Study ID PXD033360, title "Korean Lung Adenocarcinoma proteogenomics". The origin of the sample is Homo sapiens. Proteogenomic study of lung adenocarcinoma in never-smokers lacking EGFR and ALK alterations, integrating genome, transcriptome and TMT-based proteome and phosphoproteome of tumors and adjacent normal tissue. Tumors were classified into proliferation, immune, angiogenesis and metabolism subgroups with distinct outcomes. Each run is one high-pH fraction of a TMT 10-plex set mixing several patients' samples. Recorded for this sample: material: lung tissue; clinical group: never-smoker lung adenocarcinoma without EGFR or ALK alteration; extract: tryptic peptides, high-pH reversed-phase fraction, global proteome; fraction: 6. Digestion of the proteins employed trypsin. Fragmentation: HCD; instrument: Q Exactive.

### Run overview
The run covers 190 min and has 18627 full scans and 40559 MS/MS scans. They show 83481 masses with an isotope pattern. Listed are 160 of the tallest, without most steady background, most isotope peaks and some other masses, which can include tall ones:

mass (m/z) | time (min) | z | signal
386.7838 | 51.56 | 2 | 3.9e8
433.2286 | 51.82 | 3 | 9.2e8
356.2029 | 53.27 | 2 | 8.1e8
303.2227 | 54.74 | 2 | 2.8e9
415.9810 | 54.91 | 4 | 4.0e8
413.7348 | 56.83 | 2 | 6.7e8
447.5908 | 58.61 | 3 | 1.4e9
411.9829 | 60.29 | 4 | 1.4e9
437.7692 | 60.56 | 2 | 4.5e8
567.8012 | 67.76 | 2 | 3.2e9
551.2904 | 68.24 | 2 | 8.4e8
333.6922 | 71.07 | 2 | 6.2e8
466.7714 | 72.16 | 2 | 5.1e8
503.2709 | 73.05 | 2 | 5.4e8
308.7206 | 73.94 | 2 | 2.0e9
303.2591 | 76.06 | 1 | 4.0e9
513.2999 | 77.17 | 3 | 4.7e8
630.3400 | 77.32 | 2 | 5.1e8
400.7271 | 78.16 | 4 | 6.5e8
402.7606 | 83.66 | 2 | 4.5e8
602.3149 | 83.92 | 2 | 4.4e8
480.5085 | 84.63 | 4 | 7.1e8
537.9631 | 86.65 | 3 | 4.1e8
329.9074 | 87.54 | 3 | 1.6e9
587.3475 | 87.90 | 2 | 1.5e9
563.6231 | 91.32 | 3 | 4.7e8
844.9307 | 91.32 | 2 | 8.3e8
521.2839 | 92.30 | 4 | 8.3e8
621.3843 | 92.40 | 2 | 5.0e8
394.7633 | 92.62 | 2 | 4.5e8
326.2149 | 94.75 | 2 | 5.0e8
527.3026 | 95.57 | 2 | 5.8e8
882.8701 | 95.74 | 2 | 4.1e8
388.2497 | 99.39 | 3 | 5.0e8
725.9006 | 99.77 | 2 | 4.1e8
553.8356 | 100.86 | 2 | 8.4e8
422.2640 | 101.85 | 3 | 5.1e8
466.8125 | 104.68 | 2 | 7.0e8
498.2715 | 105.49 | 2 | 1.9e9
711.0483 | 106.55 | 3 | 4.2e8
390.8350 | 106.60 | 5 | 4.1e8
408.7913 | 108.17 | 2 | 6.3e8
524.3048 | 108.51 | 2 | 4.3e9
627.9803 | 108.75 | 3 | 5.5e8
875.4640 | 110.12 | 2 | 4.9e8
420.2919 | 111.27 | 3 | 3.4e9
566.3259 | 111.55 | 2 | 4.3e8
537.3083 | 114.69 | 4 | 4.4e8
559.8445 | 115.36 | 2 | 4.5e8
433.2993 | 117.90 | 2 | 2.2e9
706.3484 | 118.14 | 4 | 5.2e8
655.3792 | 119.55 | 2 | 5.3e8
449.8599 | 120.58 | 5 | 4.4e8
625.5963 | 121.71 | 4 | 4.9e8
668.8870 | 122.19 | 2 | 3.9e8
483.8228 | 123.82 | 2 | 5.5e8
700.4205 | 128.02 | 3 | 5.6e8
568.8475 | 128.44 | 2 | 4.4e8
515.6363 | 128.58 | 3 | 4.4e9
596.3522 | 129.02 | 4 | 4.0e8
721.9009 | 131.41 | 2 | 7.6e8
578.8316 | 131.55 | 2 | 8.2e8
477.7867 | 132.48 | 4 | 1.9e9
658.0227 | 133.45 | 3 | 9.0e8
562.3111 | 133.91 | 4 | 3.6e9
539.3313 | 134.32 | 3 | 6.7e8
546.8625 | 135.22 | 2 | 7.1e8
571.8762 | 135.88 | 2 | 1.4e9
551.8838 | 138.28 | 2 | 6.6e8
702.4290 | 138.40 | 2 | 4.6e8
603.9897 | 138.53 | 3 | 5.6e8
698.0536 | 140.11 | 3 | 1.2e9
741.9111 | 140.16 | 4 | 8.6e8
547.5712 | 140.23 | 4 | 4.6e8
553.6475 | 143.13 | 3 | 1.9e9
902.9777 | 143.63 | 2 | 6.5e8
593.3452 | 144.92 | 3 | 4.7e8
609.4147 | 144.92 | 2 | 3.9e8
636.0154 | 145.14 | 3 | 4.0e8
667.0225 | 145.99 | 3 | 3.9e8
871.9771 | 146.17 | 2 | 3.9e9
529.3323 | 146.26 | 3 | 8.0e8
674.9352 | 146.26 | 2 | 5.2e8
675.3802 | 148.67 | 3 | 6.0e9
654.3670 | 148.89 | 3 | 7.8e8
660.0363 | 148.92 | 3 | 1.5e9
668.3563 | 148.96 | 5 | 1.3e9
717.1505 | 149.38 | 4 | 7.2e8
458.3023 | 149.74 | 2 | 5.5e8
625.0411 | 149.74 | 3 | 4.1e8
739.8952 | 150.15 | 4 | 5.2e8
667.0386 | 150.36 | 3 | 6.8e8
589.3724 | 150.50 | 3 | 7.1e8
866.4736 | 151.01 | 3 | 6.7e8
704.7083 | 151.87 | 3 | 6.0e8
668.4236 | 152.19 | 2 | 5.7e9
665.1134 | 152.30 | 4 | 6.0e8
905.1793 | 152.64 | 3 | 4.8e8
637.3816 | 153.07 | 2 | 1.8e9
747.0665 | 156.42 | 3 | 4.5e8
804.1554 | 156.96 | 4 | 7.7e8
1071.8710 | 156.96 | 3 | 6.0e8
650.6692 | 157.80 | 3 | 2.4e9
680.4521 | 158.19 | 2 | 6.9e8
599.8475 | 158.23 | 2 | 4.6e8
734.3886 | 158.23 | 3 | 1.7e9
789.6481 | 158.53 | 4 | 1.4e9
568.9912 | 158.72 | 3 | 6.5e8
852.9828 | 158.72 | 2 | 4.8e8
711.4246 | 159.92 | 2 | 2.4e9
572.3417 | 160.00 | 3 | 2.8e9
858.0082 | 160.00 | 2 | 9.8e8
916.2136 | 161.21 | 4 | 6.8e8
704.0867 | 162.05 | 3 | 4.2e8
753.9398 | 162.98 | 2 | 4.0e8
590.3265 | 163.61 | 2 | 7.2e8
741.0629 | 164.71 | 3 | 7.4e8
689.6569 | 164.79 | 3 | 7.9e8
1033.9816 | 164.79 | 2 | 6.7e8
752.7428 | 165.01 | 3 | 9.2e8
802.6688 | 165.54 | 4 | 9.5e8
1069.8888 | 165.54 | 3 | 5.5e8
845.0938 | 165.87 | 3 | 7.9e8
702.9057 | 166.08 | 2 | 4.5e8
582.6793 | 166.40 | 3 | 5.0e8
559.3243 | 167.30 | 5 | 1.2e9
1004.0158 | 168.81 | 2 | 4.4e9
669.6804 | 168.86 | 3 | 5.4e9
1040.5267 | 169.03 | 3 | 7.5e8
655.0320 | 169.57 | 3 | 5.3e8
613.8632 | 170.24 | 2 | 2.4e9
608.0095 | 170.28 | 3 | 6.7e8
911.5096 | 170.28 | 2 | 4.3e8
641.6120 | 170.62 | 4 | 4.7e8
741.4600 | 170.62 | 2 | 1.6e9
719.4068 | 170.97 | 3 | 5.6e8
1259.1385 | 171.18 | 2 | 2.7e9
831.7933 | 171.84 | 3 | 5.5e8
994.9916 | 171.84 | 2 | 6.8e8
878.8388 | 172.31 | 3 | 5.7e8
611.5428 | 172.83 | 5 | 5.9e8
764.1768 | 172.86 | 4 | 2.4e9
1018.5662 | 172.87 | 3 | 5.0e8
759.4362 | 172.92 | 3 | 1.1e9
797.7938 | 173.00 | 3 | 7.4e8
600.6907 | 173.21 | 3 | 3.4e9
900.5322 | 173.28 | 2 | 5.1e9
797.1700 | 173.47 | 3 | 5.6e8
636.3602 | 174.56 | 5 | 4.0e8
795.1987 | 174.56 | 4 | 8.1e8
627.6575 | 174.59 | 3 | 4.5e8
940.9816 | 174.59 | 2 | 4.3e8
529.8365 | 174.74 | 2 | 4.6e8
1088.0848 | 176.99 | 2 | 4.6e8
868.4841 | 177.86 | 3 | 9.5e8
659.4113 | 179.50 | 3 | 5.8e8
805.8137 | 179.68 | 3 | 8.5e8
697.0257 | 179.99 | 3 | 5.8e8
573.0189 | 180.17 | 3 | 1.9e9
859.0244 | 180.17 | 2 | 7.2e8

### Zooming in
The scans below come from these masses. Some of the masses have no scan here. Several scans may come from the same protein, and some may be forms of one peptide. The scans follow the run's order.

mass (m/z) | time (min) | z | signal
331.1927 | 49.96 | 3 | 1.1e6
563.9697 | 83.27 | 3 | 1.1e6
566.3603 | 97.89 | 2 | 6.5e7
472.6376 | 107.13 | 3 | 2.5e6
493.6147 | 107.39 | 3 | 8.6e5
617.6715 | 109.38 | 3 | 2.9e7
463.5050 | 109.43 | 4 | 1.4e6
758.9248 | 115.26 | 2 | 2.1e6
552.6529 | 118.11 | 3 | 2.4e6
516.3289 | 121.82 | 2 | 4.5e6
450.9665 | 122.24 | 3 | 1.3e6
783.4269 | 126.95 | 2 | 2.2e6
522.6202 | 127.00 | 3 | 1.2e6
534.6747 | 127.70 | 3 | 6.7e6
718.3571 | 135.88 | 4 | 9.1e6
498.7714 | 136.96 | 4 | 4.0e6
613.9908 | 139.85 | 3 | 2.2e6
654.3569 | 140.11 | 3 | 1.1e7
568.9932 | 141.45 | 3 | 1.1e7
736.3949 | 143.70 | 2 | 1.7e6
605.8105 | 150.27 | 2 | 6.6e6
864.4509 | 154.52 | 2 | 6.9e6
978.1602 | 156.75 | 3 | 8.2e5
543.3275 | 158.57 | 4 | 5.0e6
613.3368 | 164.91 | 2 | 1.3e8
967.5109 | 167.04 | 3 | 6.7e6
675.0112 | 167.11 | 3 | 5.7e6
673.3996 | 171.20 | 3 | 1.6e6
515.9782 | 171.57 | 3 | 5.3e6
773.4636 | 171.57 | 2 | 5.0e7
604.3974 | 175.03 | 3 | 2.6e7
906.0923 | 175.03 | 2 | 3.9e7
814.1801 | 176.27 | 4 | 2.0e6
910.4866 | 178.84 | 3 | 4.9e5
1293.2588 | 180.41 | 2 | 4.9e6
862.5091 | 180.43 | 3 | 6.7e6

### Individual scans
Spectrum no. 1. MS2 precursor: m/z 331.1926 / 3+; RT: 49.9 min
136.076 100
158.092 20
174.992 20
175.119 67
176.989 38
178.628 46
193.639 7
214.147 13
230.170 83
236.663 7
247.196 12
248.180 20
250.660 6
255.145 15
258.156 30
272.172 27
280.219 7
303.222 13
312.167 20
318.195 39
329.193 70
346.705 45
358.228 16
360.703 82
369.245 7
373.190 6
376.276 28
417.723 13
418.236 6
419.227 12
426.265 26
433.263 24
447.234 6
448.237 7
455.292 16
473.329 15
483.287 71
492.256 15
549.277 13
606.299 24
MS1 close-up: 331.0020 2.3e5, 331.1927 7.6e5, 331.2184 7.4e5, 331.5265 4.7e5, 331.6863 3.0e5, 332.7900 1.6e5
Match: [+229.1629]-RGGYGPR
ID confidence: 0.99
Matched peaks: 136.08 [imm. Y], 158.09 [y1-NH3], 175.12 [y1], 193.64 [b1²⁺], 230.17 [cleaved tag], 250.66 [b3²⁺], 255.15 [y2-NH3], 272.17 [y2], 312.17 [y3-NH3], 329.19 [y3], 360.70 [b5²⁺], 426.27 [b2-NH3], 483.29 [b3-NH3], 492.26 [y4], 549.28 [y5], 606.30 [y6]

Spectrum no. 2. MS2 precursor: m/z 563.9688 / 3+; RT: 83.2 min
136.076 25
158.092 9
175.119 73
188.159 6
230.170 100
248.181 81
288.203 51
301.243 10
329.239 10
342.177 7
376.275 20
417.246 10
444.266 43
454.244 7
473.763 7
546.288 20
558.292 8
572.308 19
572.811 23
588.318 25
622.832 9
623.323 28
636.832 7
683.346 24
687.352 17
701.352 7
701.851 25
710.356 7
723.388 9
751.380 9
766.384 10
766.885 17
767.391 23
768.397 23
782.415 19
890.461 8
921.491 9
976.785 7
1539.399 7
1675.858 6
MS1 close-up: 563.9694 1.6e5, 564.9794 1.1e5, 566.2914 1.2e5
Match: [+229.1629]-VDSGYRVHEELR picked at isotope +1
ID confidence: 0.99
Matched peaks: 136.08 [imm. Y], 158.09 [y1-NH3], 175.12 [y1], 230.17 [cleaved tag], 288.20 [y2], 301.24 [a1], 329.24 [b1], 342.18 [y5²⁺], 417.25 [y3], 444.27 [b2], 454.24 [b6²⁺], 546.29 [y4], 572.31 [b8²⁺], 572.81 [b8²⁺ isotope], 588.32 [b4], 623.32 [y10²⁺], 636.83 [b9²⁺], 683.35 [y5], 701.35 [b10²⁺], 701.85 [b10²⁺ isotope], 723.39 [a5], 751.38 [b5], 782.42 [y6], 890.46 [b6-NH3], 921.49 [y7-NH3]

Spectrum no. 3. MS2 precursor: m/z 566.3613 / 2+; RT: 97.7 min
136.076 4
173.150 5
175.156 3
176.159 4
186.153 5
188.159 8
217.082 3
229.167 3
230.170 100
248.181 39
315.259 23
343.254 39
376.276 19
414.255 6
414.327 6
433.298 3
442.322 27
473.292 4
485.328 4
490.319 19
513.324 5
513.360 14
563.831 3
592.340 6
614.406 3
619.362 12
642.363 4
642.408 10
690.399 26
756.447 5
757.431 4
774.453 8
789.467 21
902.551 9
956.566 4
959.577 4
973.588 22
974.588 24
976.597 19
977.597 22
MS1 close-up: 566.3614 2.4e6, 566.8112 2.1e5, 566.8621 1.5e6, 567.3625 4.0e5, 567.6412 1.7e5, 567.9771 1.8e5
Match: [+229.1629]-IVAEGGK[+229.1629]
ID confidence: 0.45
Competing matches: [+229.1629]-IVAGEGK[+229.1629] (confidence 0.30); something unlisted (confidence 0.25)
Matched peaks for the leading candidate: 230.17 [cleaved tag], 315.26 [a1], 343.25 [b1], 376.28 [y1], 414.33 [a2], 433.30 [y2], 442.32 [b2], 473.29 [y3-NH3], 490.32 [y3], 513.36 [b3], 614.41 [a4], 619.36 [y4], 642.41 [b4], 690.40 [y5], 756.45 [b6], 789.47 [y6]

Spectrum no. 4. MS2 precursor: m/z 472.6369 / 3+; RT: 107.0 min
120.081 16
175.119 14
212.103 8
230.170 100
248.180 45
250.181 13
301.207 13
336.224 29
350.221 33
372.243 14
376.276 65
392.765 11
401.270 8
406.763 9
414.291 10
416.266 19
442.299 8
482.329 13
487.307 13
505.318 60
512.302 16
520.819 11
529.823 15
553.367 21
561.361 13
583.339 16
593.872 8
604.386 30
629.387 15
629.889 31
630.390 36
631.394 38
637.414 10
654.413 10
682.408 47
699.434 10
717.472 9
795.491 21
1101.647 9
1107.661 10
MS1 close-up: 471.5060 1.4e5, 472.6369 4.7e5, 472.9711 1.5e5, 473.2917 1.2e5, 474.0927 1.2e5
Match: [+229.1629]-LRAELVEK[+229.1629]
ID confidence: 0.99
Matched peaks: 230.17 [cleaved tag], 250.18 [b2²⁺], 350.22 [b4²⁺], 376.28 [y1], 406.76 [b5²⁺], 482.33 [b2-NH3], 487.31 [y2-H2O], 505.32 [y2], 512.30 [b7-NH3²⁺], 520.82 [b7²⁺], 553.37 [b3-NH3], 604.39 [y3], 682.41 [b4-NH3], 699.43 [b4], 717.47 [y4], 795.49 [b5-NH3]

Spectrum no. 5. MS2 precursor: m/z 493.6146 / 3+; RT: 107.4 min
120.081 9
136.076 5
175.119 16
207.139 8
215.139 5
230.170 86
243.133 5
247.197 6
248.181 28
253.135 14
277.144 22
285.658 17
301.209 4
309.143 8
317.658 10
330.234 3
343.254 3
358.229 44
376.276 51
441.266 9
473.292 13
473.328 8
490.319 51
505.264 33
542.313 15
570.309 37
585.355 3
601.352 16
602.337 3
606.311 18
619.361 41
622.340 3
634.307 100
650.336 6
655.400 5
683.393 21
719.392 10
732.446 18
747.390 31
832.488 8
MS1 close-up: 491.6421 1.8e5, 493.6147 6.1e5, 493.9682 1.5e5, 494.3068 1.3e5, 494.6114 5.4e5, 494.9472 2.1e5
Match: [+229.1629]-QM[+15.9949]ELLENK[+229.1629]
ID confidence: 0.99
Matched peaks: 215.14 [EL-CO internal], 230.17 [cleaved tag], 243.13 [EL internal], 330.23 [a1], 358.23 [b1], 376.28 [y1], 441.27 [b2-CH4SO], 473.29 [y2-NH3], 490.32 [y2], 505.26 [b2], 570.31 [b3-CH4SO], 601.35 [y3-H2O], 602.34 [y3-NH3], 606.31 [a3], 619.36 [y3], 634.31 [b3], 683.39 [b4-CH4SO], 719.39 [a4], 732.45 [y4], 747.39 [b4]

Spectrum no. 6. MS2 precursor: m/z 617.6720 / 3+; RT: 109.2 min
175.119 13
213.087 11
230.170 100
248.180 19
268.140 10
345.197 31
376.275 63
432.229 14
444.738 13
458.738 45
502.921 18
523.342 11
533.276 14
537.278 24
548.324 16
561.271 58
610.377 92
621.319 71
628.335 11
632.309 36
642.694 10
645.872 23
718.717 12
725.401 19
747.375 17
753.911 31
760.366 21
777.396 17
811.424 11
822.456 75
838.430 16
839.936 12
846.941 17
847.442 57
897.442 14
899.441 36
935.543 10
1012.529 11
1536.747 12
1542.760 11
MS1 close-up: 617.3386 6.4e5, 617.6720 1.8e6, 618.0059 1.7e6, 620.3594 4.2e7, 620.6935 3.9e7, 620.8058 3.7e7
Match: [+229.1629]-DSEAQRLPDSFK[+229.1629]
ID confidence: 0.99
Matched peaks: 213.09 [PD internal], 230.17 [cleaved tag], 345.20 [b1], 376.28 [y1], 432.23 [b2], 458.74 [b6²⁺], 523.34 [y2], 533.28 [a3], 561.27 [b3], 610.38 [y3], 621.32 [b9²⁺], 632.31 [b4], 645.87 [y9²⁺], 725.40 [y4], 753.91 [y11²⁺], 760.37 [b5], 822.46 [y5], 899.44 [b6-NH3], 935.54 [y6], 1012.53 [b7-NH3]

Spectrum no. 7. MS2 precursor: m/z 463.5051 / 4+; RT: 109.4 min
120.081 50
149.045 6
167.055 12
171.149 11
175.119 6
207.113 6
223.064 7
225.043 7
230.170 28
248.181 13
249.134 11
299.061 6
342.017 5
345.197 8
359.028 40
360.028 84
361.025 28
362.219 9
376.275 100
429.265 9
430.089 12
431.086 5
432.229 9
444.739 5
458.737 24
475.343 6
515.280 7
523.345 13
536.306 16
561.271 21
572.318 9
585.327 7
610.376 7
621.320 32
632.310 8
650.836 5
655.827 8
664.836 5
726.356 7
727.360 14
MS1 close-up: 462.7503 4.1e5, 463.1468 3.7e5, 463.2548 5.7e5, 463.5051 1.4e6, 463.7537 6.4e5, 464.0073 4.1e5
Same neutral mass as scan 6, in a different charge state and at about the same time. Recurring here: scan 6's b2, b3, b4, b6²⁺, b9²⁺, y1, y2 and y3.
Match: [+229.1629]-DSEAQRLPDSFK[+229.1629]
ID confidence: 0.99
Matched peaks: 120.08 [imm. F], 230.17 [cleaved tag], 345.20 [b1], 376.28 [y1], 432.23 [b2], 458.74 [b6²⁺], 515.28 [b7²⁺], 523.35 [y2], 561.27 [b3], 610.38 [y3], 621.32 [b9²⁺], 632.31 [b4], 655.83 [b10-H2O²⁺], 664.84 [b10²⁺]

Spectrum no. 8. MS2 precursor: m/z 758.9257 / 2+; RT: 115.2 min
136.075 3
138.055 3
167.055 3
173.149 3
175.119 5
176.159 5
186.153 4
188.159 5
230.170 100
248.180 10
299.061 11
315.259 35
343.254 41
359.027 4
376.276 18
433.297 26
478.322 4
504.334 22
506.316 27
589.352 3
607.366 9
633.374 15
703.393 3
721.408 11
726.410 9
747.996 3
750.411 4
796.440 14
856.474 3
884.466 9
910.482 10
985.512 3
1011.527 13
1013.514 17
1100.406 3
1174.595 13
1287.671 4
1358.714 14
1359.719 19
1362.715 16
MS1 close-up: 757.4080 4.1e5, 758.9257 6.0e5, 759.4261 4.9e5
Match: [+229.1629]-IYTNYEAGK[+229.1629]
ID confidence: 0.99
Matched peaks: 136.08 [imm. Y], 230.17 [cleaved tag], 315.26 [a1], 343.25 [b1], 376.28 [y1], 433.30 [y2], 478.32 [a2], 504.33 [y3], 506.32 [b2], 589.35 [b3-H2O], 607.37 [b3], 633.37 [y4], 703.39 [b4-H2O], 721.41 [b4], 750.41 [prec-NH3²⁺], 796.44 [y5], 856.47 [a5], 884.47 [b5], 910.48 [y6], 985.51 [a6], 1011.53 [y7], 1013.51 [b6], 1174.60 [y8]

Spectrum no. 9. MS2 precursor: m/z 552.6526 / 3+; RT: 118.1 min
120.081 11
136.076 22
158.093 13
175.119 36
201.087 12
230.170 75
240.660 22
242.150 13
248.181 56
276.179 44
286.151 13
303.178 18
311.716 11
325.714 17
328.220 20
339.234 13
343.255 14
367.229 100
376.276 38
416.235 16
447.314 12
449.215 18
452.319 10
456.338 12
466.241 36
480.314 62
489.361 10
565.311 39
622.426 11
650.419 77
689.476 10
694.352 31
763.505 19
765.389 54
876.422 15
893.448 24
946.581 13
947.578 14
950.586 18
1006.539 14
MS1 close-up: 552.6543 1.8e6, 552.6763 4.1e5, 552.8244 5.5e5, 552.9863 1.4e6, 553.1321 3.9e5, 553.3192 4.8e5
Match: [+229.1629]-HIAVLQAEVYGAR
ID confidence: 0.99
Matched peaks: 136.08 [imm. Y], 158.09 [y1-NH3], 175.12 [y1], 201.09 [AE internal], 230.17 [cleaved tag], 240.66 [b2²⁺], 242.15 [LQ internal], 276.18 [b3²⁺], 286.15 [y3-NH3], 303.18 [y3], 325.71 [b4²⁺], 339.23 [a1], 367.23 [b1], 449.22 [y4-NH3], 452.32 [a2], 466.24 [y4], 480.31 [b2], 565.31 [y5], 622.43 [a4], 650.42 [b4], 694.35 [y6], 763.51 [b5], 765.39 [y7], 876.42 [y8-NH3], 893.45 [y8], 1006.54 [y9]

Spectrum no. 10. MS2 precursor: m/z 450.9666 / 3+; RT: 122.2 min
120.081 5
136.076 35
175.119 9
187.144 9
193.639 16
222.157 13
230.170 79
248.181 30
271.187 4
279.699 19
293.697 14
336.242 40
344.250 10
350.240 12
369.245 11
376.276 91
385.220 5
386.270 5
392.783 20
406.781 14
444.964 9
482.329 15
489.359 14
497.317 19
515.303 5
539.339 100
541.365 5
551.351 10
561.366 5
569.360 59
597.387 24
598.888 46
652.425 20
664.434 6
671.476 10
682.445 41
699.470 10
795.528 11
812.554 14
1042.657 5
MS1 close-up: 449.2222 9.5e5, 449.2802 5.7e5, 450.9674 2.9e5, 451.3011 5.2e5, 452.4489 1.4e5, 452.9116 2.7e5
Match: [+229.1629]-RLSLLYK[+229.1629]
ID confidence: 0.99
Matched peaks: 136.08 [imm. Y], 193.64 [b1²⁺], 230.17 [cleaved tag], 293.70 [b3²⁺], 350.24 [b4²⁺], 376.28 [y1], 386.27 [b1], 406.78 [b5²⁺], 444.96 [prec-H2O³⁺], 482.33 [b2-NH3], 539.34 [y2], 569.36 [b3-NH3], 652.43 [y3], 671.48 [a4], 682.45 [b4-NH3], 699.47 [b4], 795.53 [b5-NH3], 812.55 [b5]

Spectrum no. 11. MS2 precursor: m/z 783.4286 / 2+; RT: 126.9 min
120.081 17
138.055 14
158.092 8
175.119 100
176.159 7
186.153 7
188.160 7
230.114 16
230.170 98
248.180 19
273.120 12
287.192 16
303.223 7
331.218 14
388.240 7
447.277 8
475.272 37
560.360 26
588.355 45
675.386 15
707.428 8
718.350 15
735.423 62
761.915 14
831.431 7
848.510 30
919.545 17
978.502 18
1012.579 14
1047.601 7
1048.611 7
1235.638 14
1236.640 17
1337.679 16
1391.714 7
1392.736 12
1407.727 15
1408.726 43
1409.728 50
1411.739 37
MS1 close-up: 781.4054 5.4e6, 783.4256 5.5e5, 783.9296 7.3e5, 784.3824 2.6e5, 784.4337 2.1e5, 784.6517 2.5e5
Match: [+229.1629]-TGSIFLAQTQDR
ID confidence: 0.99
Matched peaks: 120.08 [imm. F], 158.09 [y1-NH3], 175.12 [y1], 230.11 [QT internal], 230.17 [cleaved tag], 273.12 [y2-NH3], 303.22 [a1], 331.22 [b1], 388.24 [b2], 447.28 [a3], 475.27 [b3], 560.36 [a4], 588.36 [b4], 707.43 [a5], 718.35 [y6], 735.42 [b5], 831.43 [y7], 848.51 [b6], 919.55 [b7], 978.50 [y8], 1047.60 [b8], 1048.61 [b8 isotope], 1235.64 [y11], 1236.64 [y11 isotope]

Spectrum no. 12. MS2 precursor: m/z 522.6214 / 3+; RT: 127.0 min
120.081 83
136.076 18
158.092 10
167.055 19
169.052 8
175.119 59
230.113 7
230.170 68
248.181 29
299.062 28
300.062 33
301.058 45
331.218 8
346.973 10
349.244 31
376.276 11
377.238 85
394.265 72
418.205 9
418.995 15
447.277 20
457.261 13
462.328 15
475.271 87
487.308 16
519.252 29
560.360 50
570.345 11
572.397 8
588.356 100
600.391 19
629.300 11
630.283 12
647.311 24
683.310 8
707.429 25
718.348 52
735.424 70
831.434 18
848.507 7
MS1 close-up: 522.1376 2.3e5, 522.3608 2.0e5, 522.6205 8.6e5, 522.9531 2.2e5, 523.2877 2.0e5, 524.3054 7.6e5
Same neutral mass as scan 11, in a different charge state and at about the same time. The peaks in common include that scan's b1, b3, b4, b5, b6, y1, y6 and y7.
Match: [+229.1629]-TGSIFLAQTQDR
ID confidence: 0.99
Matched peaks: 120.08 [imm. F], 158.09 [y1-NH3], 175.12 [y1], 230.11 [QT internal], 230.17 [cleaved tag], 331.22 [b1], 418.21 [y3], 447.28 [a3], 457.26 [b3-H2O], 475.27 [b3], 519.25 [y4], 560.36 [a4], 570.35 [b4-H2O], 588.36 [b4], 629.30 [y5-H2O], 630.28 [y5-NH3], 647.31 [y5], 707.43 [a5], 718.35 [y6], 735.42 [b5], 831.43 [y7], 848.51 [b6]

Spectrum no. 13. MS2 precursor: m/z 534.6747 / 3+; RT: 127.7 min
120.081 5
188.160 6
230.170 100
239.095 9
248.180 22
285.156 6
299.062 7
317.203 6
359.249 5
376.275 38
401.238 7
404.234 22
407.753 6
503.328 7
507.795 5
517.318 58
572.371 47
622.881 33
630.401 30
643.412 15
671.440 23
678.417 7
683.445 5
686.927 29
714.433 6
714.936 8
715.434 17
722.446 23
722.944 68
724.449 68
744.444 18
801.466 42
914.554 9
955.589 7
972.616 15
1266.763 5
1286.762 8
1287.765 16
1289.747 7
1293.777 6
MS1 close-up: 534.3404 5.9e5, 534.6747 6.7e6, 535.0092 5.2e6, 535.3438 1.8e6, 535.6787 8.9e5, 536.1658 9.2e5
Match: [+229.1629]-SSLINGLVGRK[+229.1629]
ID confidence: 0.99
Matched peaks: 230.17 [cleaved tag], 285.16 [ING internal], 317.20 [b1], 359.25 [y1-NH3], 376.28 [y1], 404.23 [b2], 517.32 [b3], 572.37 [y3-NH3], 630.40 [b4], 643.41 [y10²⁺], 671.44 [y4-NH3], 744.44 [b5], 801.47 [b6], 914.55 [b7], 955.59 [y7-NH3], 972.62 [y7]

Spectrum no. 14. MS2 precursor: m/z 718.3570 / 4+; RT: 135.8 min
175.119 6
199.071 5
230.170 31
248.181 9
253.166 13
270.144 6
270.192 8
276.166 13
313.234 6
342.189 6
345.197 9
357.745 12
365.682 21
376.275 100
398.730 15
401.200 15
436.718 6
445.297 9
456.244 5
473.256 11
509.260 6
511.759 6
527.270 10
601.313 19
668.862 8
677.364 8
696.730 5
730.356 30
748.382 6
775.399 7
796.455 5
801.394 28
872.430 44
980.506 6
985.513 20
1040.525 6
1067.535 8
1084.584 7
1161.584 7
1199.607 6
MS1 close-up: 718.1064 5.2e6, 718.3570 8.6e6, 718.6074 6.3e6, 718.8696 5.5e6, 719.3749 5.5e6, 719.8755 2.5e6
Match: [+229.1629]-DQQEAALVDM[+15.9949]VNDGVEDLRC[+47.9847]K[+229.1629]
ID confidence: 0.90
Matched peaks: 230.17 [cleaved tag], 270.19 [LR internal], 342.19 [y3²⁺], 345.20 [b1], 376.28 [y1], 398.73 [y4²⁺], 456.24 [y5²⁺], 473.26 [b2], 509.26 [y2-H2O], 511.76 [y6-H2O²⁺], 527.27 [y2], 601.31 [b3], 730.36 [b4], 796.46 [y4], 801.39 [b5], 872.43 [b6], 985.51 [b7], 1040.53 [y6], 1084.58 [b8], 1199.61 [b9]

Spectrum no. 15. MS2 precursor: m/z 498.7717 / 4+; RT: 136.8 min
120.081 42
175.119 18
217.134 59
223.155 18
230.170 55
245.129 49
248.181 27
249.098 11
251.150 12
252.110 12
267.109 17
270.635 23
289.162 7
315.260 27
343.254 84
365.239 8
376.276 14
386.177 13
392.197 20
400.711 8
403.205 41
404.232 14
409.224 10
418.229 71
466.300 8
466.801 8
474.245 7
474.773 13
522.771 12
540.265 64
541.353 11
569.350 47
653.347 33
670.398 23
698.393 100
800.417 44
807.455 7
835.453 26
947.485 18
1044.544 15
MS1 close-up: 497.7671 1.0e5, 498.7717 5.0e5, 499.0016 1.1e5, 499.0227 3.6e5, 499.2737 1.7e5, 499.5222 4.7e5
Match: [+229.1629]-LPEEHIPFFLHNNR
ID confidence: 0.99
Matched peaks: 120.08 [imm. F], 175.12 [y1], 217.13 [PF-CO internal], 223.16 [HI-CO internal], 230.17 [cleaved tag], 245.13 [PF internal], 249.10 [EH-H2O internal], 251.15 [HI internal], 252.11 [HN internal], 267.11 [EH internal], 270.64 [y4²⁺], 289.16 [y2], 315.26 [a1], 343.25 [b1], 386.18 [y3-NH3], 392.20 [y6-NH3²⁺], 400.71 [y6²⁺], 403.21 [y3], 409.22 [b5-H2O²⁺], 418.23 [b5²⁺], 474.25 [y7²⁺], 474.77 [b6²⁺], 522.77 [y8²⁺], 540.27 [y4], 541.35 [a3], 569.35 [b3], 653.35 [y5], 670.40 [a4], 698.39 [b4], 800.42 [y6], 807.46 [a5], 835.45 [b5], 947.49 [y7], 1044.54 [y8]

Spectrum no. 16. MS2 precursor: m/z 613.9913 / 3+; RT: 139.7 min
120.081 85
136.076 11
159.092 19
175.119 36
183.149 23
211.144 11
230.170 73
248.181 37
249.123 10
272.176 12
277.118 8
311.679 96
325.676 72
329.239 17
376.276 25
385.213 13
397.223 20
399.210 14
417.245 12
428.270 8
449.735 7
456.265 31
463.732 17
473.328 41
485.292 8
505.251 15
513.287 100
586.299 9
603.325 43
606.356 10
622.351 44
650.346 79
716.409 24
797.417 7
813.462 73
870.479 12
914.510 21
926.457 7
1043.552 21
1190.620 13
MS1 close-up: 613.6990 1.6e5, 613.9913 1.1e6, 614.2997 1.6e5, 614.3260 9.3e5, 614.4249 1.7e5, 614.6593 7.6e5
Match: [+229.1629]-PEGHFETPIWIER
ID confidence: 0.99
Matched peaks: 120.08 [imm. F], 159.09 [imm. W], 175.12 [y1], 183.15 [PI-CO internal], 211.14 [PI internal], 230.17 [cleaved tag], 249.12 [FE-CO internal], 277.12 [FE internal], 325.68 [b4²⁺], 397.22 [PIW internal], 399.21 [b5²⁺], 417.25 [y3], 428.27 [a2], 456.27 [b2], 463.73 [b6²⁺], 485.29 [a3], 505.25 [b7-H2O²⁺], 513.29 [b3], 586.30 [y4-NH3], 603.33 [y4], 622.35 [a4], 650.35 [b4], 716.41 [y5], 797.42 [b5], 813.46 [y6], 914.51 [y7], 926.46 [b6], 1043.55 [y8], 1190.62 [y9]

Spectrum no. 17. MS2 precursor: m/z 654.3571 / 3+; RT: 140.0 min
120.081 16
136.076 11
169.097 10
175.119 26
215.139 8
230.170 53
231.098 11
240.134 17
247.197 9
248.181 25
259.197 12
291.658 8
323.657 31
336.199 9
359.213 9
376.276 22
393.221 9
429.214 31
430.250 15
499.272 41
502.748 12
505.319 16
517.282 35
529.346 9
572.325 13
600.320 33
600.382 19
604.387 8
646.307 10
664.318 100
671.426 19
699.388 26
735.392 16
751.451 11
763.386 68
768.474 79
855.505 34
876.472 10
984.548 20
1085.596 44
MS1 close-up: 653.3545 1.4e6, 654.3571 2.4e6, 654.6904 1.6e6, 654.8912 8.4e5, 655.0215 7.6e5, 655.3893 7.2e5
Match: [+229.1629]-EASM[+15.9949]VITESPAALQLR
ID confidence: 0.99
Matched peaks: 169.10 [PA internal], 175.12 [y1], 215.14 [IT internal], 230.17 [cleaved tag], 231.10 [TE internal], 240.13 [PAA internal], 359.21 [b1], 430.25 [b2], 499.27 [b3-H2O], 517.28 [b3], 529.35 [y4], 600.32 [b4-CH4SO], 600.38 [y5], 646.31 [b4-H2O], 664.32 [b4], 671.43 [y6], 699.39 [b5-CH4SO], 735.39 [a5], 751.45 [y7-NH3], 763.39 [b5], 768.47 [y7], 855.51 [y8], 876.47 [b6], 984.55 [y9], 1085.60 [y10]

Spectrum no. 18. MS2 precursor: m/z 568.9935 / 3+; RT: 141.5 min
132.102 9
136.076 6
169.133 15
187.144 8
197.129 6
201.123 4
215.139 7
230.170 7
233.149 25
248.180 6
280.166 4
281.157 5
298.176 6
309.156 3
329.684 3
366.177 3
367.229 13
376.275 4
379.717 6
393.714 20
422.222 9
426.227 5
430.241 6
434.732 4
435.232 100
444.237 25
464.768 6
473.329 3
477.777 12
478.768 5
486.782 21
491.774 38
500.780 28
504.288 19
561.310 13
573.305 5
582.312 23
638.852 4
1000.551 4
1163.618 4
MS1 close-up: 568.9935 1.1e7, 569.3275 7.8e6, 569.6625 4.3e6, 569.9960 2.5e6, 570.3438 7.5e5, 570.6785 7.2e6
Match: [+229.1629]-HHGPQTLYLPVTL
ID confidence: 0.99
Matched peaks: 132.10 [y1], 136.08 [imm. Y], 169.13 [PV-CO internal], 197.13 [PV internal], 201.12 [VT internal], 215.14 [y2-H2O], 230.17 [cleaved tag], 233.15 [y2], 280.17 [PVT-H2O internal], 281.16 [b3²⁺], 298.18 [PVT internal], 329.68 [b4²⁺], 367.23 [b1], 393.71 [b5²⁺], 435.23 [b6-H2O²⁺], 444.24 [b6²⁺], 491.77 [b7-H2O²⁺], 500.78 [b7²⁺], 504.29 [b2], 561.31 [b3], 573.31 [b8-H2O²⁺], 582.31 [b8²⁺], 638.85 [b9²⁺], 1000.55 [b7], 1163.62 [b8]

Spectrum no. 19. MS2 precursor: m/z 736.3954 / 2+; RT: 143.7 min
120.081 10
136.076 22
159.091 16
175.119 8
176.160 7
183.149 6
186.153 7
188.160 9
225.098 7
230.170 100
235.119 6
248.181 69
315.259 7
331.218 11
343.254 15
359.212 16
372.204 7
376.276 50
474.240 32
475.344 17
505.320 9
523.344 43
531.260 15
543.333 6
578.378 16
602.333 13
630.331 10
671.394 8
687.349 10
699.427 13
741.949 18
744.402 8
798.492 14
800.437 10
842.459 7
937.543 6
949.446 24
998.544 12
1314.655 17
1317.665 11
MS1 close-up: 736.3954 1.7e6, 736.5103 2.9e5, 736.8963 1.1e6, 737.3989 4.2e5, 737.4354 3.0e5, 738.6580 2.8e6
Match: [+229.1629]-EDGVGFDFK[+229.1629]
ID confidence: 0.99
Matched peaks: 120.08 [imm. F], 230.17 [cleaved tag], 331.22 [a1], 359.21 [b1], 376.28 [y1], 474.24 [b2], 523.34 [y2], 531.26 [b3], 602.33 [a4], 630.33 [b4], 687.35 [b5], 842.46 [y5], 949.45 [b7], 998.54 [y7]

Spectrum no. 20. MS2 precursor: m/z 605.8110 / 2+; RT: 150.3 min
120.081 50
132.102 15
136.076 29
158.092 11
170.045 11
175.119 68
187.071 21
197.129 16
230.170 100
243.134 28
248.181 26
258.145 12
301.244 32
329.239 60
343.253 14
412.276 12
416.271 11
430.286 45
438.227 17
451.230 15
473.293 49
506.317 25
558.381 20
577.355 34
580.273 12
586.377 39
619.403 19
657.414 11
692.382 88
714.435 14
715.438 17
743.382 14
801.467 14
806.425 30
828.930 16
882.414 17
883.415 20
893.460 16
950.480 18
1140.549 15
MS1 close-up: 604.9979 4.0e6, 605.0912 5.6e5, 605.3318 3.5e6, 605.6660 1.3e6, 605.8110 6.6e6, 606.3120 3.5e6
Match: [+229.1629]-VTFDNSGEL
ID confidence: 0.99
Matched peaks: 120.08 [imm. F], 132.10 [y1], 230.17 [cleaved tag], 243.13 [y2-H2O], 301.24 [a1], 329.24 [b1], 412.28 [b2-H2O], 430.29 [b2], 577.36 [b3], 692.38 [b4], 806.43 [b5], 893.46 [b6], 950.48 [b7]

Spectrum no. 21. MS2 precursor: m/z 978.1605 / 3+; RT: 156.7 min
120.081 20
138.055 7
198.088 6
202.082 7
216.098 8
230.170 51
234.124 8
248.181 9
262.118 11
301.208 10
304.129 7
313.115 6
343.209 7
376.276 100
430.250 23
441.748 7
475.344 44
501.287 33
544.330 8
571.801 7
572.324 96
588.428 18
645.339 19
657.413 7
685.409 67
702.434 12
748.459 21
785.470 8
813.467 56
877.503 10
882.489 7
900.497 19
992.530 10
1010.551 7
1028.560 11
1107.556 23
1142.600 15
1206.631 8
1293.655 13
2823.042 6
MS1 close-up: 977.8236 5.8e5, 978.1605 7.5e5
Match: [+229.1629]-AEAALQSQNFNSFSVDDEC[+57.0215]LVK[+229.1629] picked at isotope +2
ID confidence: 0.98
Matched peaks: 120.08 [imm. F], 198.09 [QS-H2O internal], 202.08 [NS internal], 216.10 [QS internal], 230.17 [cleaved tag], 234.12 [NF-CO internal], 262.12 [NF internal], 301.21 [b1], 376.28 [y1], 430.25 [b2], 475.34 [y2], 501.29 [b3], 544.33 [a4], 572.32 [b4], 588.43 [y3], 657.41 [a5], 685.41 [b5], 748.46 [y4], 785.47 [a6], 813.47 [b6], 877.50 [y5], 882.49 [b7-H2O], 900.50 [b7], 992.53 [y6], 1010.55 [b8-H2O], 1028.56 [b8], 1107.56 [y7], 1142.60 [b9], 1206.63 [y8], 1293.66 [y9]

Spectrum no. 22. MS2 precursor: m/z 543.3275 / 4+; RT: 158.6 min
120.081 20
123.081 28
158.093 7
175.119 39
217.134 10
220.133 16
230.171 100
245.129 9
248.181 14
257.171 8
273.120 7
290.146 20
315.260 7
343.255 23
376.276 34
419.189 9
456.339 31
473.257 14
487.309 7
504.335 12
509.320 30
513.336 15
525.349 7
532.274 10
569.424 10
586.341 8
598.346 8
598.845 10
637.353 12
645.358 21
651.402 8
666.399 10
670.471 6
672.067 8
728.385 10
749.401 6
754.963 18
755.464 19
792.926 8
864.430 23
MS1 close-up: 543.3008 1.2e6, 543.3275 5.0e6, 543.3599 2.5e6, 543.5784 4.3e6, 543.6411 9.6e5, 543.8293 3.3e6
Match: [+229.1629]-IILTARPFRLDLLEDR
ID confidence: 0.99
Matched peaks: 120.08 [imm. F], 158.09 [y1-NH3], 175.12 [y1], 217.13 [PF-CO internal], 230.17 [cleaved tag], 245.13 [PF internal], 273.12 [y2-NH3], 290.15 [y2], 315.26 [a1], 343.26 [b1], 419.19 [y3], 456.34 [b2], 509.32 [b11³⁺], 532.27 [y4], 569.42 [b3], 637.35 [y10²⁺], 645.36 [y5], 670.47 [b4], 754.96 [b11-NH3²⁺], 755.46 [b11-NH3²⁺ isotope], 792.93 [y13-NH3²⁺]

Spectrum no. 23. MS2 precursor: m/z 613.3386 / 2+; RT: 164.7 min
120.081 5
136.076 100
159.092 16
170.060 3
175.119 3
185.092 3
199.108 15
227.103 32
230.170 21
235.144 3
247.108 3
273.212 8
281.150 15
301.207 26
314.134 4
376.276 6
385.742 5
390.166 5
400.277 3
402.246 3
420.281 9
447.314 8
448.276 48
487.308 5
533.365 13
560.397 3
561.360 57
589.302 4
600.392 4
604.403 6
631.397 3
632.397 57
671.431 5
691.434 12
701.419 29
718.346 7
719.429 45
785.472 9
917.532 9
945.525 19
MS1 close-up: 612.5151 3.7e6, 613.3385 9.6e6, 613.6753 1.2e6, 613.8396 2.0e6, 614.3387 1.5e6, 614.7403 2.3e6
Match: [+229.1629]-AFLASPEYV
ID confidence: 0.99
Matched peaks: 120.08 [imm. F], 136.08 [imm. Y], 185.09 [SP internal], 199.11 [PE-CO internal], 227.10 [PE internal], 230.17 [cleaved tag], 273.21 [a1], 281.15 [y2], 301.21 [b1], 314.13 [SPE internal], 390.17 [PEY internal], 420.28 [a2], 448.28 [b2], 533.37 [a3], 561.36 [b3], 604.40 [a4], 632.40 [b4], 691.43 [a5], 701.42 [b5-H2O], 719.43 [b5], 917.53 [a7], 945.53 [b7]

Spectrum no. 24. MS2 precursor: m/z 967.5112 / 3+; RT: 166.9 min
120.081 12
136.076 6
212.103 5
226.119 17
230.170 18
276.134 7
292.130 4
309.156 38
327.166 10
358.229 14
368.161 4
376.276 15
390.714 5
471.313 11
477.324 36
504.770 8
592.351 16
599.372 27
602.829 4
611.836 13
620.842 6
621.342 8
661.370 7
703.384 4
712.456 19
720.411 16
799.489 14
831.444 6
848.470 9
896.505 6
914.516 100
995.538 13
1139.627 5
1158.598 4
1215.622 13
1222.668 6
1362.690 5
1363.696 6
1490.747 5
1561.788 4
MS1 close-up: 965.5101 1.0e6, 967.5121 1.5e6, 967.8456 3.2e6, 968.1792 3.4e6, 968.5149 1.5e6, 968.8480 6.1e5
Match: [+229.1629]-QLQLSDPQTVAGAFGYFQQDTK[+229.1629]
ID confidence: 0.99
Matched peaks: 120.08 [imm. F], 136.08 [imm. Y], 226.12 [PQ internal], 230.17 [cleaved tag], 276.13 [FQ internal], 309.16 [PQT-H2O internal], 327.17 [PQT internal], 358.23 [b1], 368.16 [FGY internal], 376.28 [y1], 471.31 [b2], 477.32 [y2], 592.35 [y3], 599.37 [b3], 703.38 [y4-NH3], 712.46 [b4], 720.41 [y4], 799.49 [b5], 831.44 [y5-NH3], 848.47 [y5], 896.51 [b6-H2O], 914.52 [b6], 995.54 [y6], 1139.63 [b8], 1158.60 [y7], 1215.62 [y8], 1222.67 [b9-H2O], 1362.69 [y9], 1363.70 [y9 isotope], 1490.75 [y11], 1561.79 [y12]

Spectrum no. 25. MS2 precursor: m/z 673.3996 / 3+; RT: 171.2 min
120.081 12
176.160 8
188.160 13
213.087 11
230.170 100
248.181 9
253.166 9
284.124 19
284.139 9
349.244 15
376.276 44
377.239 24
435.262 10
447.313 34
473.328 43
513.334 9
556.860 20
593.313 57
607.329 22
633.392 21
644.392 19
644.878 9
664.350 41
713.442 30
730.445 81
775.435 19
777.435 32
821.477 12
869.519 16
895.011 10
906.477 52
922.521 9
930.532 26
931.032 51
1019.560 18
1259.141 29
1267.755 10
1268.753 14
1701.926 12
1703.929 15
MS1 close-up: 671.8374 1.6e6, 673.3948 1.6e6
Match: [+229.1629]-FTDALELLRPWAK[+229.1629]
ID confidence: 0.99
Matched peaks: 120.08 [imm. F], 230.17 [cleaved tag], 284.14 [PW internal], 349.24 [a1], 376.28 [y1], 377.24 [b1], 435.26 [y5-NH3²⁺], 447.31 [y2], 556.86 [y7²⁺], 593.31 [b3], 633.39 [y3], 644.88 [b9²⁺], 664.35 [b4], 713.44 [y10²⁺], 730.45 [y4], 777.44 [b5], 821.48 [y12²⁺], 869.52 [y5-NH3], 906.48 [b6], 1019.56 [b7]

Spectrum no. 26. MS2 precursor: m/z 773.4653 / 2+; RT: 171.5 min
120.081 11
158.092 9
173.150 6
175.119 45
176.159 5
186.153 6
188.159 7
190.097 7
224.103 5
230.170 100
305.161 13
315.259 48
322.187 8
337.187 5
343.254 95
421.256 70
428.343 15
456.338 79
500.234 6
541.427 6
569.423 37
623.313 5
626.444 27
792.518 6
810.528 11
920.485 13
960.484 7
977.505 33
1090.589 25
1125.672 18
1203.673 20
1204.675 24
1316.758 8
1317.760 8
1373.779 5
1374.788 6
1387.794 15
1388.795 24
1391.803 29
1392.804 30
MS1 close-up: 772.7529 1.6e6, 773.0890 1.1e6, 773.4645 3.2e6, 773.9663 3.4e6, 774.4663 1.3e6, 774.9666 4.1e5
Match: [+229.1629]-LLLGPSISDVFR
ID confidence: 0.99
Matched peaks: 120.08 [imm. F], 158.09 [y1-NH3], 175.12 [y1], 230.17 [cleaved tag], 305.16 [y2-NH3], 315.26 [a1], 322.19 [y2], 343.25 [b1], 421.26 [y3], 428.34 [a2], 456.34 [b2], 500.23 [PSISD internal], 541.43 [a3], 569.42 [b3], 623.31 [y5], 626.44 [b4], 792.52 [b6-H2O], 810.53 [b6], 920.49 [y8], 960.48 [y9-NH3], 977.51 [y9], 1090.59 [y10], 1125.67 [b9], 1203.67 [y11], 1204.68 [y11 isotope]

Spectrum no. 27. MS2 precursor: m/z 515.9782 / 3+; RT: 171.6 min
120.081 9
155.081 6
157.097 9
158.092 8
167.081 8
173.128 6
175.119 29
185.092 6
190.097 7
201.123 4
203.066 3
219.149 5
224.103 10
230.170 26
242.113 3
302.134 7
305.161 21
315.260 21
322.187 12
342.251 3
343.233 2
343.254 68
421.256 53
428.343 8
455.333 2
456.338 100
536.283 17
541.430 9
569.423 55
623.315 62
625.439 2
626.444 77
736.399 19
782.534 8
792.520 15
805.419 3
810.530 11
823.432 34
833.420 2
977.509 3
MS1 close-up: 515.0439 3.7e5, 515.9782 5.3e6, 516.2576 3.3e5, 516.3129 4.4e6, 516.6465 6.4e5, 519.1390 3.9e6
The same neutral mass as scan 26, at another charge and at about the same time. Recurring here: scan 26's b3, b4, b6, y1, y2, y3, y5 and y9.
Match: [+229.1629]-LLLGPSISDVFR
ID confidence: 0.99
Matched peaks: 120.08 [imm. F], 155.08 [GP internal], 157.10 [PS-CO internal], 158.09 [y1-NH3], 167.08 [PS-H2O internal], 173.13 [SI-CO internal], 175.12 [y1], 185.09 [PS internal], 201.12 [SI internal], 203.07 [SD internal], 224.10 [GPS-H2O internal], 230.17 [cleaved tag], 242.11 [GPS internal], 302.13 [SDV internal], 305.16 [y2-NH3], 315.26 [a1], 322.19 [y2], 343.25 [b1], 421.26 [y3], 428.34 [a2], 456.34 [b2], 536.28 [y4], 541.43 [a3], 569.42 [b3], 623.32 [y5], 626.44 [b4], 736.40 [y6], 782.53 [a6], 792.52 [b6-H2O], 805.42 [y7-H2O], 810.53 [b6], 823.43 [y7], 977.51 [y9]

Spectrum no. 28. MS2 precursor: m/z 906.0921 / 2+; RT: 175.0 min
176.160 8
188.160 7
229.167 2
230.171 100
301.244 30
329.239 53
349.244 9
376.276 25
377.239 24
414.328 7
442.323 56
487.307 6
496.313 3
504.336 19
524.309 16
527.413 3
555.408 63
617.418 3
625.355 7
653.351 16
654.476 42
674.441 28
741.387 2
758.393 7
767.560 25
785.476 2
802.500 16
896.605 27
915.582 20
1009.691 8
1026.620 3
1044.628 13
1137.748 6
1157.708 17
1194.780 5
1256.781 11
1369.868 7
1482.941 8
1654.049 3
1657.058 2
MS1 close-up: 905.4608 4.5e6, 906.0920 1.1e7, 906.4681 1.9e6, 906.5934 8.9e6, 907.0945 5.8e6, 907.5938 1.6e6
Match: [+229.1629]-VLLVLELQGLQK[+229.1629]
ID confidence: 0.99
Matched peaks: 230.17 [cleaved tag], 301.24 [a1], 329.24 [b1], 376.28 [y1], 414.33 [a2], 442.32 [b2], 487.31 [y2-NH3], 504.34 [y2], 527.41 [a3], 555.41 [b3], 617.42 [y3], 654.48 [b4], 674.44 [y4], 767.56 [b5], 785.48 [y5-NH3], 802.50 [y5], 896.61 [b6], 915.58 [y6], 1009.69 [b7], 1026.62 [y7-H2O], 1044.63 [y7], 1137.75 [b8], 1157.71 [y8], 1256.78 [y9], 1369.87 [y10], 1482.94 [y11]

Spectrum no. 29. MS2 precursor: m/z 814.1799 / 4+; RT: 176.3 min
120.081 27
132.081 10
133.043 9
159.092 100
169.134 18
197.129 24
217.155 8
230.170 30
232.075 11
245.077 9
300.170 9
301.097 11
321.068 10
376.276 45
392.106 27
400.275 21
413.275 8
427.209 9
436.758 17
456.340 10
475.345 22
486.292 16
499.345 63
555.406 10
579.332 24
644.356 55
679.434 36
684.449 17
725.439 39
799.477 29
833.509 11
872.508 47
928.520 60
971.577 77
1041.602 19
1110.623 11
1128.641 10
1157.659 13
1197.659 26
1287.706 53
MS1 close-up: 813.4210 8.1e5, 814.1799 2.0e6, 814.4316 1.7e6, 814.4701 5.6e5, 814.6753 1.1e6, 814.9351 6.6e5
Match: [+229.1629]-VAVPEFVWLAAC[+57.0215]C[+57.0215]AVPGGGWAM[+15.9949]GFVK[+229.1629]
ID confidence: 0.90
Matched peaks: 120.08 [imm. F], 133.04 [imm. C(cam)], 159.09 [imm. W], 169.13 [VP-CO internal], 197.13 [VP internal], 230.17 [cleaved tag], 232.08 [AC[+57.0215] internal], 300.17 [WL internal], 321.07 [C[+57.0215]C[+57.0215] internal], 376.28 [y1], 392.11 [AC[+57.0215]C[+57.0215] internal], 400.28 [b2], 475.35 [y2], 499.35 [b3], 679.43 [y4], 725.44 [b5], 833.51 [y6-CH4SO], 872.51 [b6], 971.58 [b7], 1157.66 [b8], 1287.71 [y11-CH4SO]

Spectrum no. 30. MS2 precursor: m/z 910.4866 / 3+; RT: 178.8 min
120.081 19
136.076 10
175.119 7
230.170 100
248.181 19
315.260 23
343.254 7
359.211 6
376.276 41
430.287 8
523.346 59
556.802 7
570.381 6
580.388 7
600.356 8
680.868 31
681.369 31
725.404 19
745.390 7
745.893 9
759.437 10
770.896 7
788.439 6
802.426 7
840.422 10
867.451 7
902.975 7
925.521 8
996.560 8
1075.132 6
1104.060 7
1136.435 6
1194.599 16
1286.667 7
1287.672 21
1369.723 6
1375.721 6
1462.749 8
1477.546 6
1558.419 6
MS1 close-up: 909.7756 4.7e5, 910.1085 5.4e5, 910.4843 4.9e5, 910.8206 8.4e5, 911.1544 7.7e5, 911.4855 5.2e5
Match: [+229.1629]-ISASSATRELDELMASLSDFK[+229.1629]
ID confidence: 0.90
Matched peaks: 120.08 [imm. F], 230.17 [cleaved tag], 315.26 [a1], 343.25 [b1], 376.28 [y1], 430.29 [b2], 523.35 [y2], 680.87 [b11²⁺], 681.37 [b11²⁺ isotope], 725.40 [y4], 745.39 [b12²⁺], 745.89 [b12²⁺ isotope], 867.45 [b14²⁺], 902.98 [b15²⁺], 925.52 [y6], 996.56 [y7], 1104.06 [b19²⁺], 1369.72 [y10]

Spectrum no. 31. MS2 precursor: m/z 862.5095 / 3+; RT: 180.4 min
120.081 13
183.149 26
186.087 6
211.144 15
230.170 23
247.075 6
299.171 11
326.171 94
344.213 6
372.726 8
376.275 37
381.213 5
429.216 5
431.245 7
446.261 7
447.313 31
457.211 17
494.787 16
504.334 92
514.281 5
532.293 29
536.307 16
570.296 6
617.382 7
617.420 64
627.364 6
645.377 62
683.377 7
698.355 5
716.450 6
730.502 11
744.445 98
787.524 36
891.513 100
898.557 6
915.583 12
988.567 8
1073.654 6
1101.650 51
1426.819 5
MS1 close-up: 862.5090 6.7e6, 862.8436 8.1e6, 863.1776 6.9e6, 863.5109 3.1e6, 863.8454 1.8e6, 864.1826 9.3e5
Match: [+229.1629]-NSTIVFPLPIDMLQGIIGAK[+229.1629]
ID confidence: 0.99
Matched peaks: 120.08 [imm. F], 183.15 [PL-CO internal], 186.09 [QG internal], 211.14 [PL internal], 230.17 [cleaved tag], 247.08 [DM internal], 299.17 [LQG internal], 326.17 [PID internal], 344.21 [b1], 376.28 [y1], 431.25 [b2], 447.31 [y2], 457.21 [PIDM internal], 504.33 [y3], 514.28 [b3-H2O], 532.29 [b3], 536.31 [PLPID internal], 570.30 [PIDML internal], 617.38 [a4], 617.42 [y4], 627.36 [b4-H2O], 645.38 [b4], 698.36 [PIDMLQ internal], 716.45 [a5], 730.50 [y5], 744.45 [b5], 787.52 [y6], 891.51 [b6], 898.56 [y7-NH3], 915.58 [y7], 988.57 [b7], 1073.65 [a8], 1101.65 [b8], 1426.82 [b11]

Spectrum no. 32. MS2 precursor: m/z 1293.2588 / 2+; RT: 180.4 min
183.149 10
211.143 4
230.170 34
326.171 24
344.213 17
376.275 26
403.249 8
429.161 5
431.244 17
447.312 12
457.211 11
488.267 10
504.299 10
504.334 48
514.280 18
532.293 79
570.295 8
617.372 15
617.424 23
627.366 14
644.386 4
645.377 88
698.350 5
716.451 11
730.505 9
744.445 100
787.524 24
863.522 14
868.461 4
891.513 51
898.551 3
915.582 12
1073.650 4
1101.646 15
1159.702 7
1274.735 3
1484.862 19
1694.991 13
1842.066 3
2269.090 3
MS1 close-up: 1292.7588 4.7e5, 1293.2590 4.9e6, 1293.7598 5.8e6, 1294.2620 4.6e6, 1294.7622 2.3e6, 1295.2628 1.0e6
The same neutral mass as scan 31, in a different charge state and at about the same time. Shared peaks include scan 31's b8, y1, y2, y3, y4, y5, y6 and y7.
Match: [+229.1629]-NSTIVFPLPIDMLQGIIGAK[+229.1629]
ID confidence: 0.99
Matched peaks: 183.15 [PL-CO internal], 211.14 [PL internal], 230.17 [cleaved tag], 326.17 [PID internal], 344.21 [b1], 376.28 [y1], 403.25 [a2], 431.24 [b2], 447.31 [y2], 457.21 [PIDM internal], 504.30 [a3], 504.33 [y3], 514.28 [b3-H2O], 532.29 [b3], 570.30 [PIDML internal], 617.42 [y4], 627.37 [b4-H2O], 645.38 [b4], 698.35 [PIDMLQ internal], 716.45 [a5], 730.51 [y5], 744.45 [b5], 787.52 [y6], 863.52 [a6], 891.51 [b6], 898.55 [y7-NH3], 915.58 [y7], 1073.65 [a8], 1101.65 [b8], 1159.70 [y9], 1274.74 [y10], 1484.86 [y12], 1694.99 [y14], 1842.07 [y15]

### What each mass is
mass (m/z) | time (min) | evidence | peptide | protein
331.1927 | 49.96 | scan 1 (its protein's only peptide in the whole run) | [+229.1629]-RGGYGPR | CLASRP (rests on one peptide)
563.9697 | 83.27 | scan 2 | [+229.1629]-VDSGYRVHEELR picked at isotope +1 | GANAB
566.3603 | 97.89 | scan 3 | [+229.1629]-IVAEGGK[+229.1629] (only a guess) | -
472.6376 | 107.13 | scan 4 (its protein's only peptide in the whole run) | [+229.1629]-LRAELVEK[+229.1629] | ISY1 (rests on one peptide)
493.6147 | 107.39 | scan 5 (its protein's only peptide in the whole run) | [+229.1629]-QM[+15.9949]ELLENK[+229.1629] | HTATIP2 (rests on one peptide)
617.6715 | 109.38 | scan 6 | [+229.1629]-DSEAQRLPDSFK[+229.1629] | STOM
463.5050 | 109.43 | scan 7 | [+229.1629]-DSEAQRLPDSFK[+229.1629] | STOM
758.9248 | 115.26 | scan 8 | [+229.1629]-IYTNYEAGK[+229.1629] | GSTP1
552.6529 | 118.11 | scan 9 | [+229.1629]-HIAVLQAEVYGAR | GOPC
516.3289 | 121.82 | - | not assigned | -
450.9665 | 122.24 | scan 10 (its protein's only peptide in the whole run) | [+229.1629]-RLSLLYK[+229.1629] | IFI44 (rests on one peptide)
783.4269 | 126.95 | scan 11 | [+229.1629]-TGSIFLAQTQDR | PDPR
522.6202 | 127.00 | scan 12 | [+229.1629]-TGSIFLAQTQDR | PDPR
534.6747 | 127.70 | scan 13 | [+229.1629]-SSLINGLVGRK[+229.1629] | GNL1
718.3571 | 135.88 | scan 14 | [+229.1629]-DQQEAALVDM[+15.9949]VNDGVEDLRC[+47.9847]K[+229.1629] | GSTP1
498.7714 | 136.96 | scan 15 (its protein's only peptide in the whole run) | [+229.1629]-LPEEHIPFFLHNNR | EOGT (rests on one peptide)
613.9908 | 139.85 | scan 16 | [+229.1629]-PEGHFETPIWIER | GANAB
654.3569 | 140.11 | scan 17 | [+229.1629]-EASM[+15.9949]VITESPAALQLR | STOM
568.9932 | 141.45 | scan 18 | [+229.1629]-HHGPQTLYLPVTL | GANAB
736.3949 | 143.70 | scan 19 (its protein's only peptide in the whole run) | [+229.1629]-EDGVGFDFK[+229.1629] | NBEAL1 (rests on one peptide)
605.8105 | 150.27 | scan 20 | [+229.1629]-VTFDNSGEL | ENDOD1
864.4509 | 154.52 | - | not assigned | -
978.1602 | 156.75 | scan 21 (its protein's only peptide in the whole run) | [+229.1629]-AEAALQSQNFNSFSVDDEC[+57.0215]LVK[+229.1629] picked at isotope +2 | TTC39B (rests on one peptide)
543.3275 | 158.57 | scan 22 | [+229.1629]-IILTARPFRLDLLEDR | GANAB
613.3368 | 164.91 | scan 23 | [+229.1629]-AFLASPEYV | GSTP1
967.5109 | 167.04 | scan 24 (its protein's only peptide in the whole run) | [+229.1629]-QLQLSDPQTVAGAFGYFQQDTK[+229.1629] | LPCAT4 (rests on one peptide)
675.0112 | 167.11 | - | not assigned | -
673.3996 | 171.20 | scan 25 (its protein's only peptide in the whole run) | [+229.1629]-FTDALELLRPWAK[+229.1629] | TTC39B (rests on one peptide)
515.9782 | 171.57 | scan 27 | [+229.1629]-LLLGPSISDVFR | GANAB
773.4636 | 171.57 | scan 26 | [+229.1629]-LLLGPSISDVFR | GANAB
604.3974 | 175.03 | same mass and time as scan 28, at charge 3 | [+229.1629]-VLLVLELQGLQK[+229.1629] | GANAB
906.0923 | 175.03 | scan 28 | [+229.1629]-VLLVLELQGLQK[+229.1629] | GANAB
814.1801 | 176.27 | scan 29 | [+229.1629]-VAVPEFVWLAAC[+57.0215]C[+57.0215]AVPGGGWAM[+15.9949]GFVK[+229.1629] | ENDOD1
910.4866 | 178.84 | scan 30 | [+229.1629]-ISASSATRELDELMASLSDFK[+229.1629] | PXN
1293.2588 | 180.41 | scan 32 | [+229.1629]-NSTIVFPLPIDMLQGIIGAK[+229.1629] | STOM
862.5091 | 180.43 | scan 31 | [+229.1629]-NSTIVFPLPIDMLQGIIGAK[+229.1629] | STOM

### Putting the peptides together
- Scans 2, 16, 18, 22, 26, 27 and 28: 6 peptides of Neutral alpha-glucosidase AB (GANAB, Q14697). These scans cover residues 85-96, 149-164, 366-377, 473-484, 785-797 and 879-891 of its 944 residues.
- Scans 6, 7, 17, 31 and 32: 3 peptides of Stomatin (STOM, P27105). These scans cover residues 9-20, 236-251 and 264-283 of its 288 residues.
- Scans 8, 14 and 23: 3 peptides of Glutathione S-transferase P (GSTP1, P09211). These scans cover residues 83-103, 108-116 and 192-200 of its 210 residues.
- Scans 20 and 29: 2 peptides of Endonuclease domain-containing 1 protein (ENDOD1, O94919). These scans cover residues 213-238 and 492-500 of its 500 residues.
- Scans 21 and 25: 2 peptides of Tetratricopeptide repeat protein 39B (TTC39B, Q5VTQ0). These scans cover residues 151-163 and 567-588 of its 682 residues.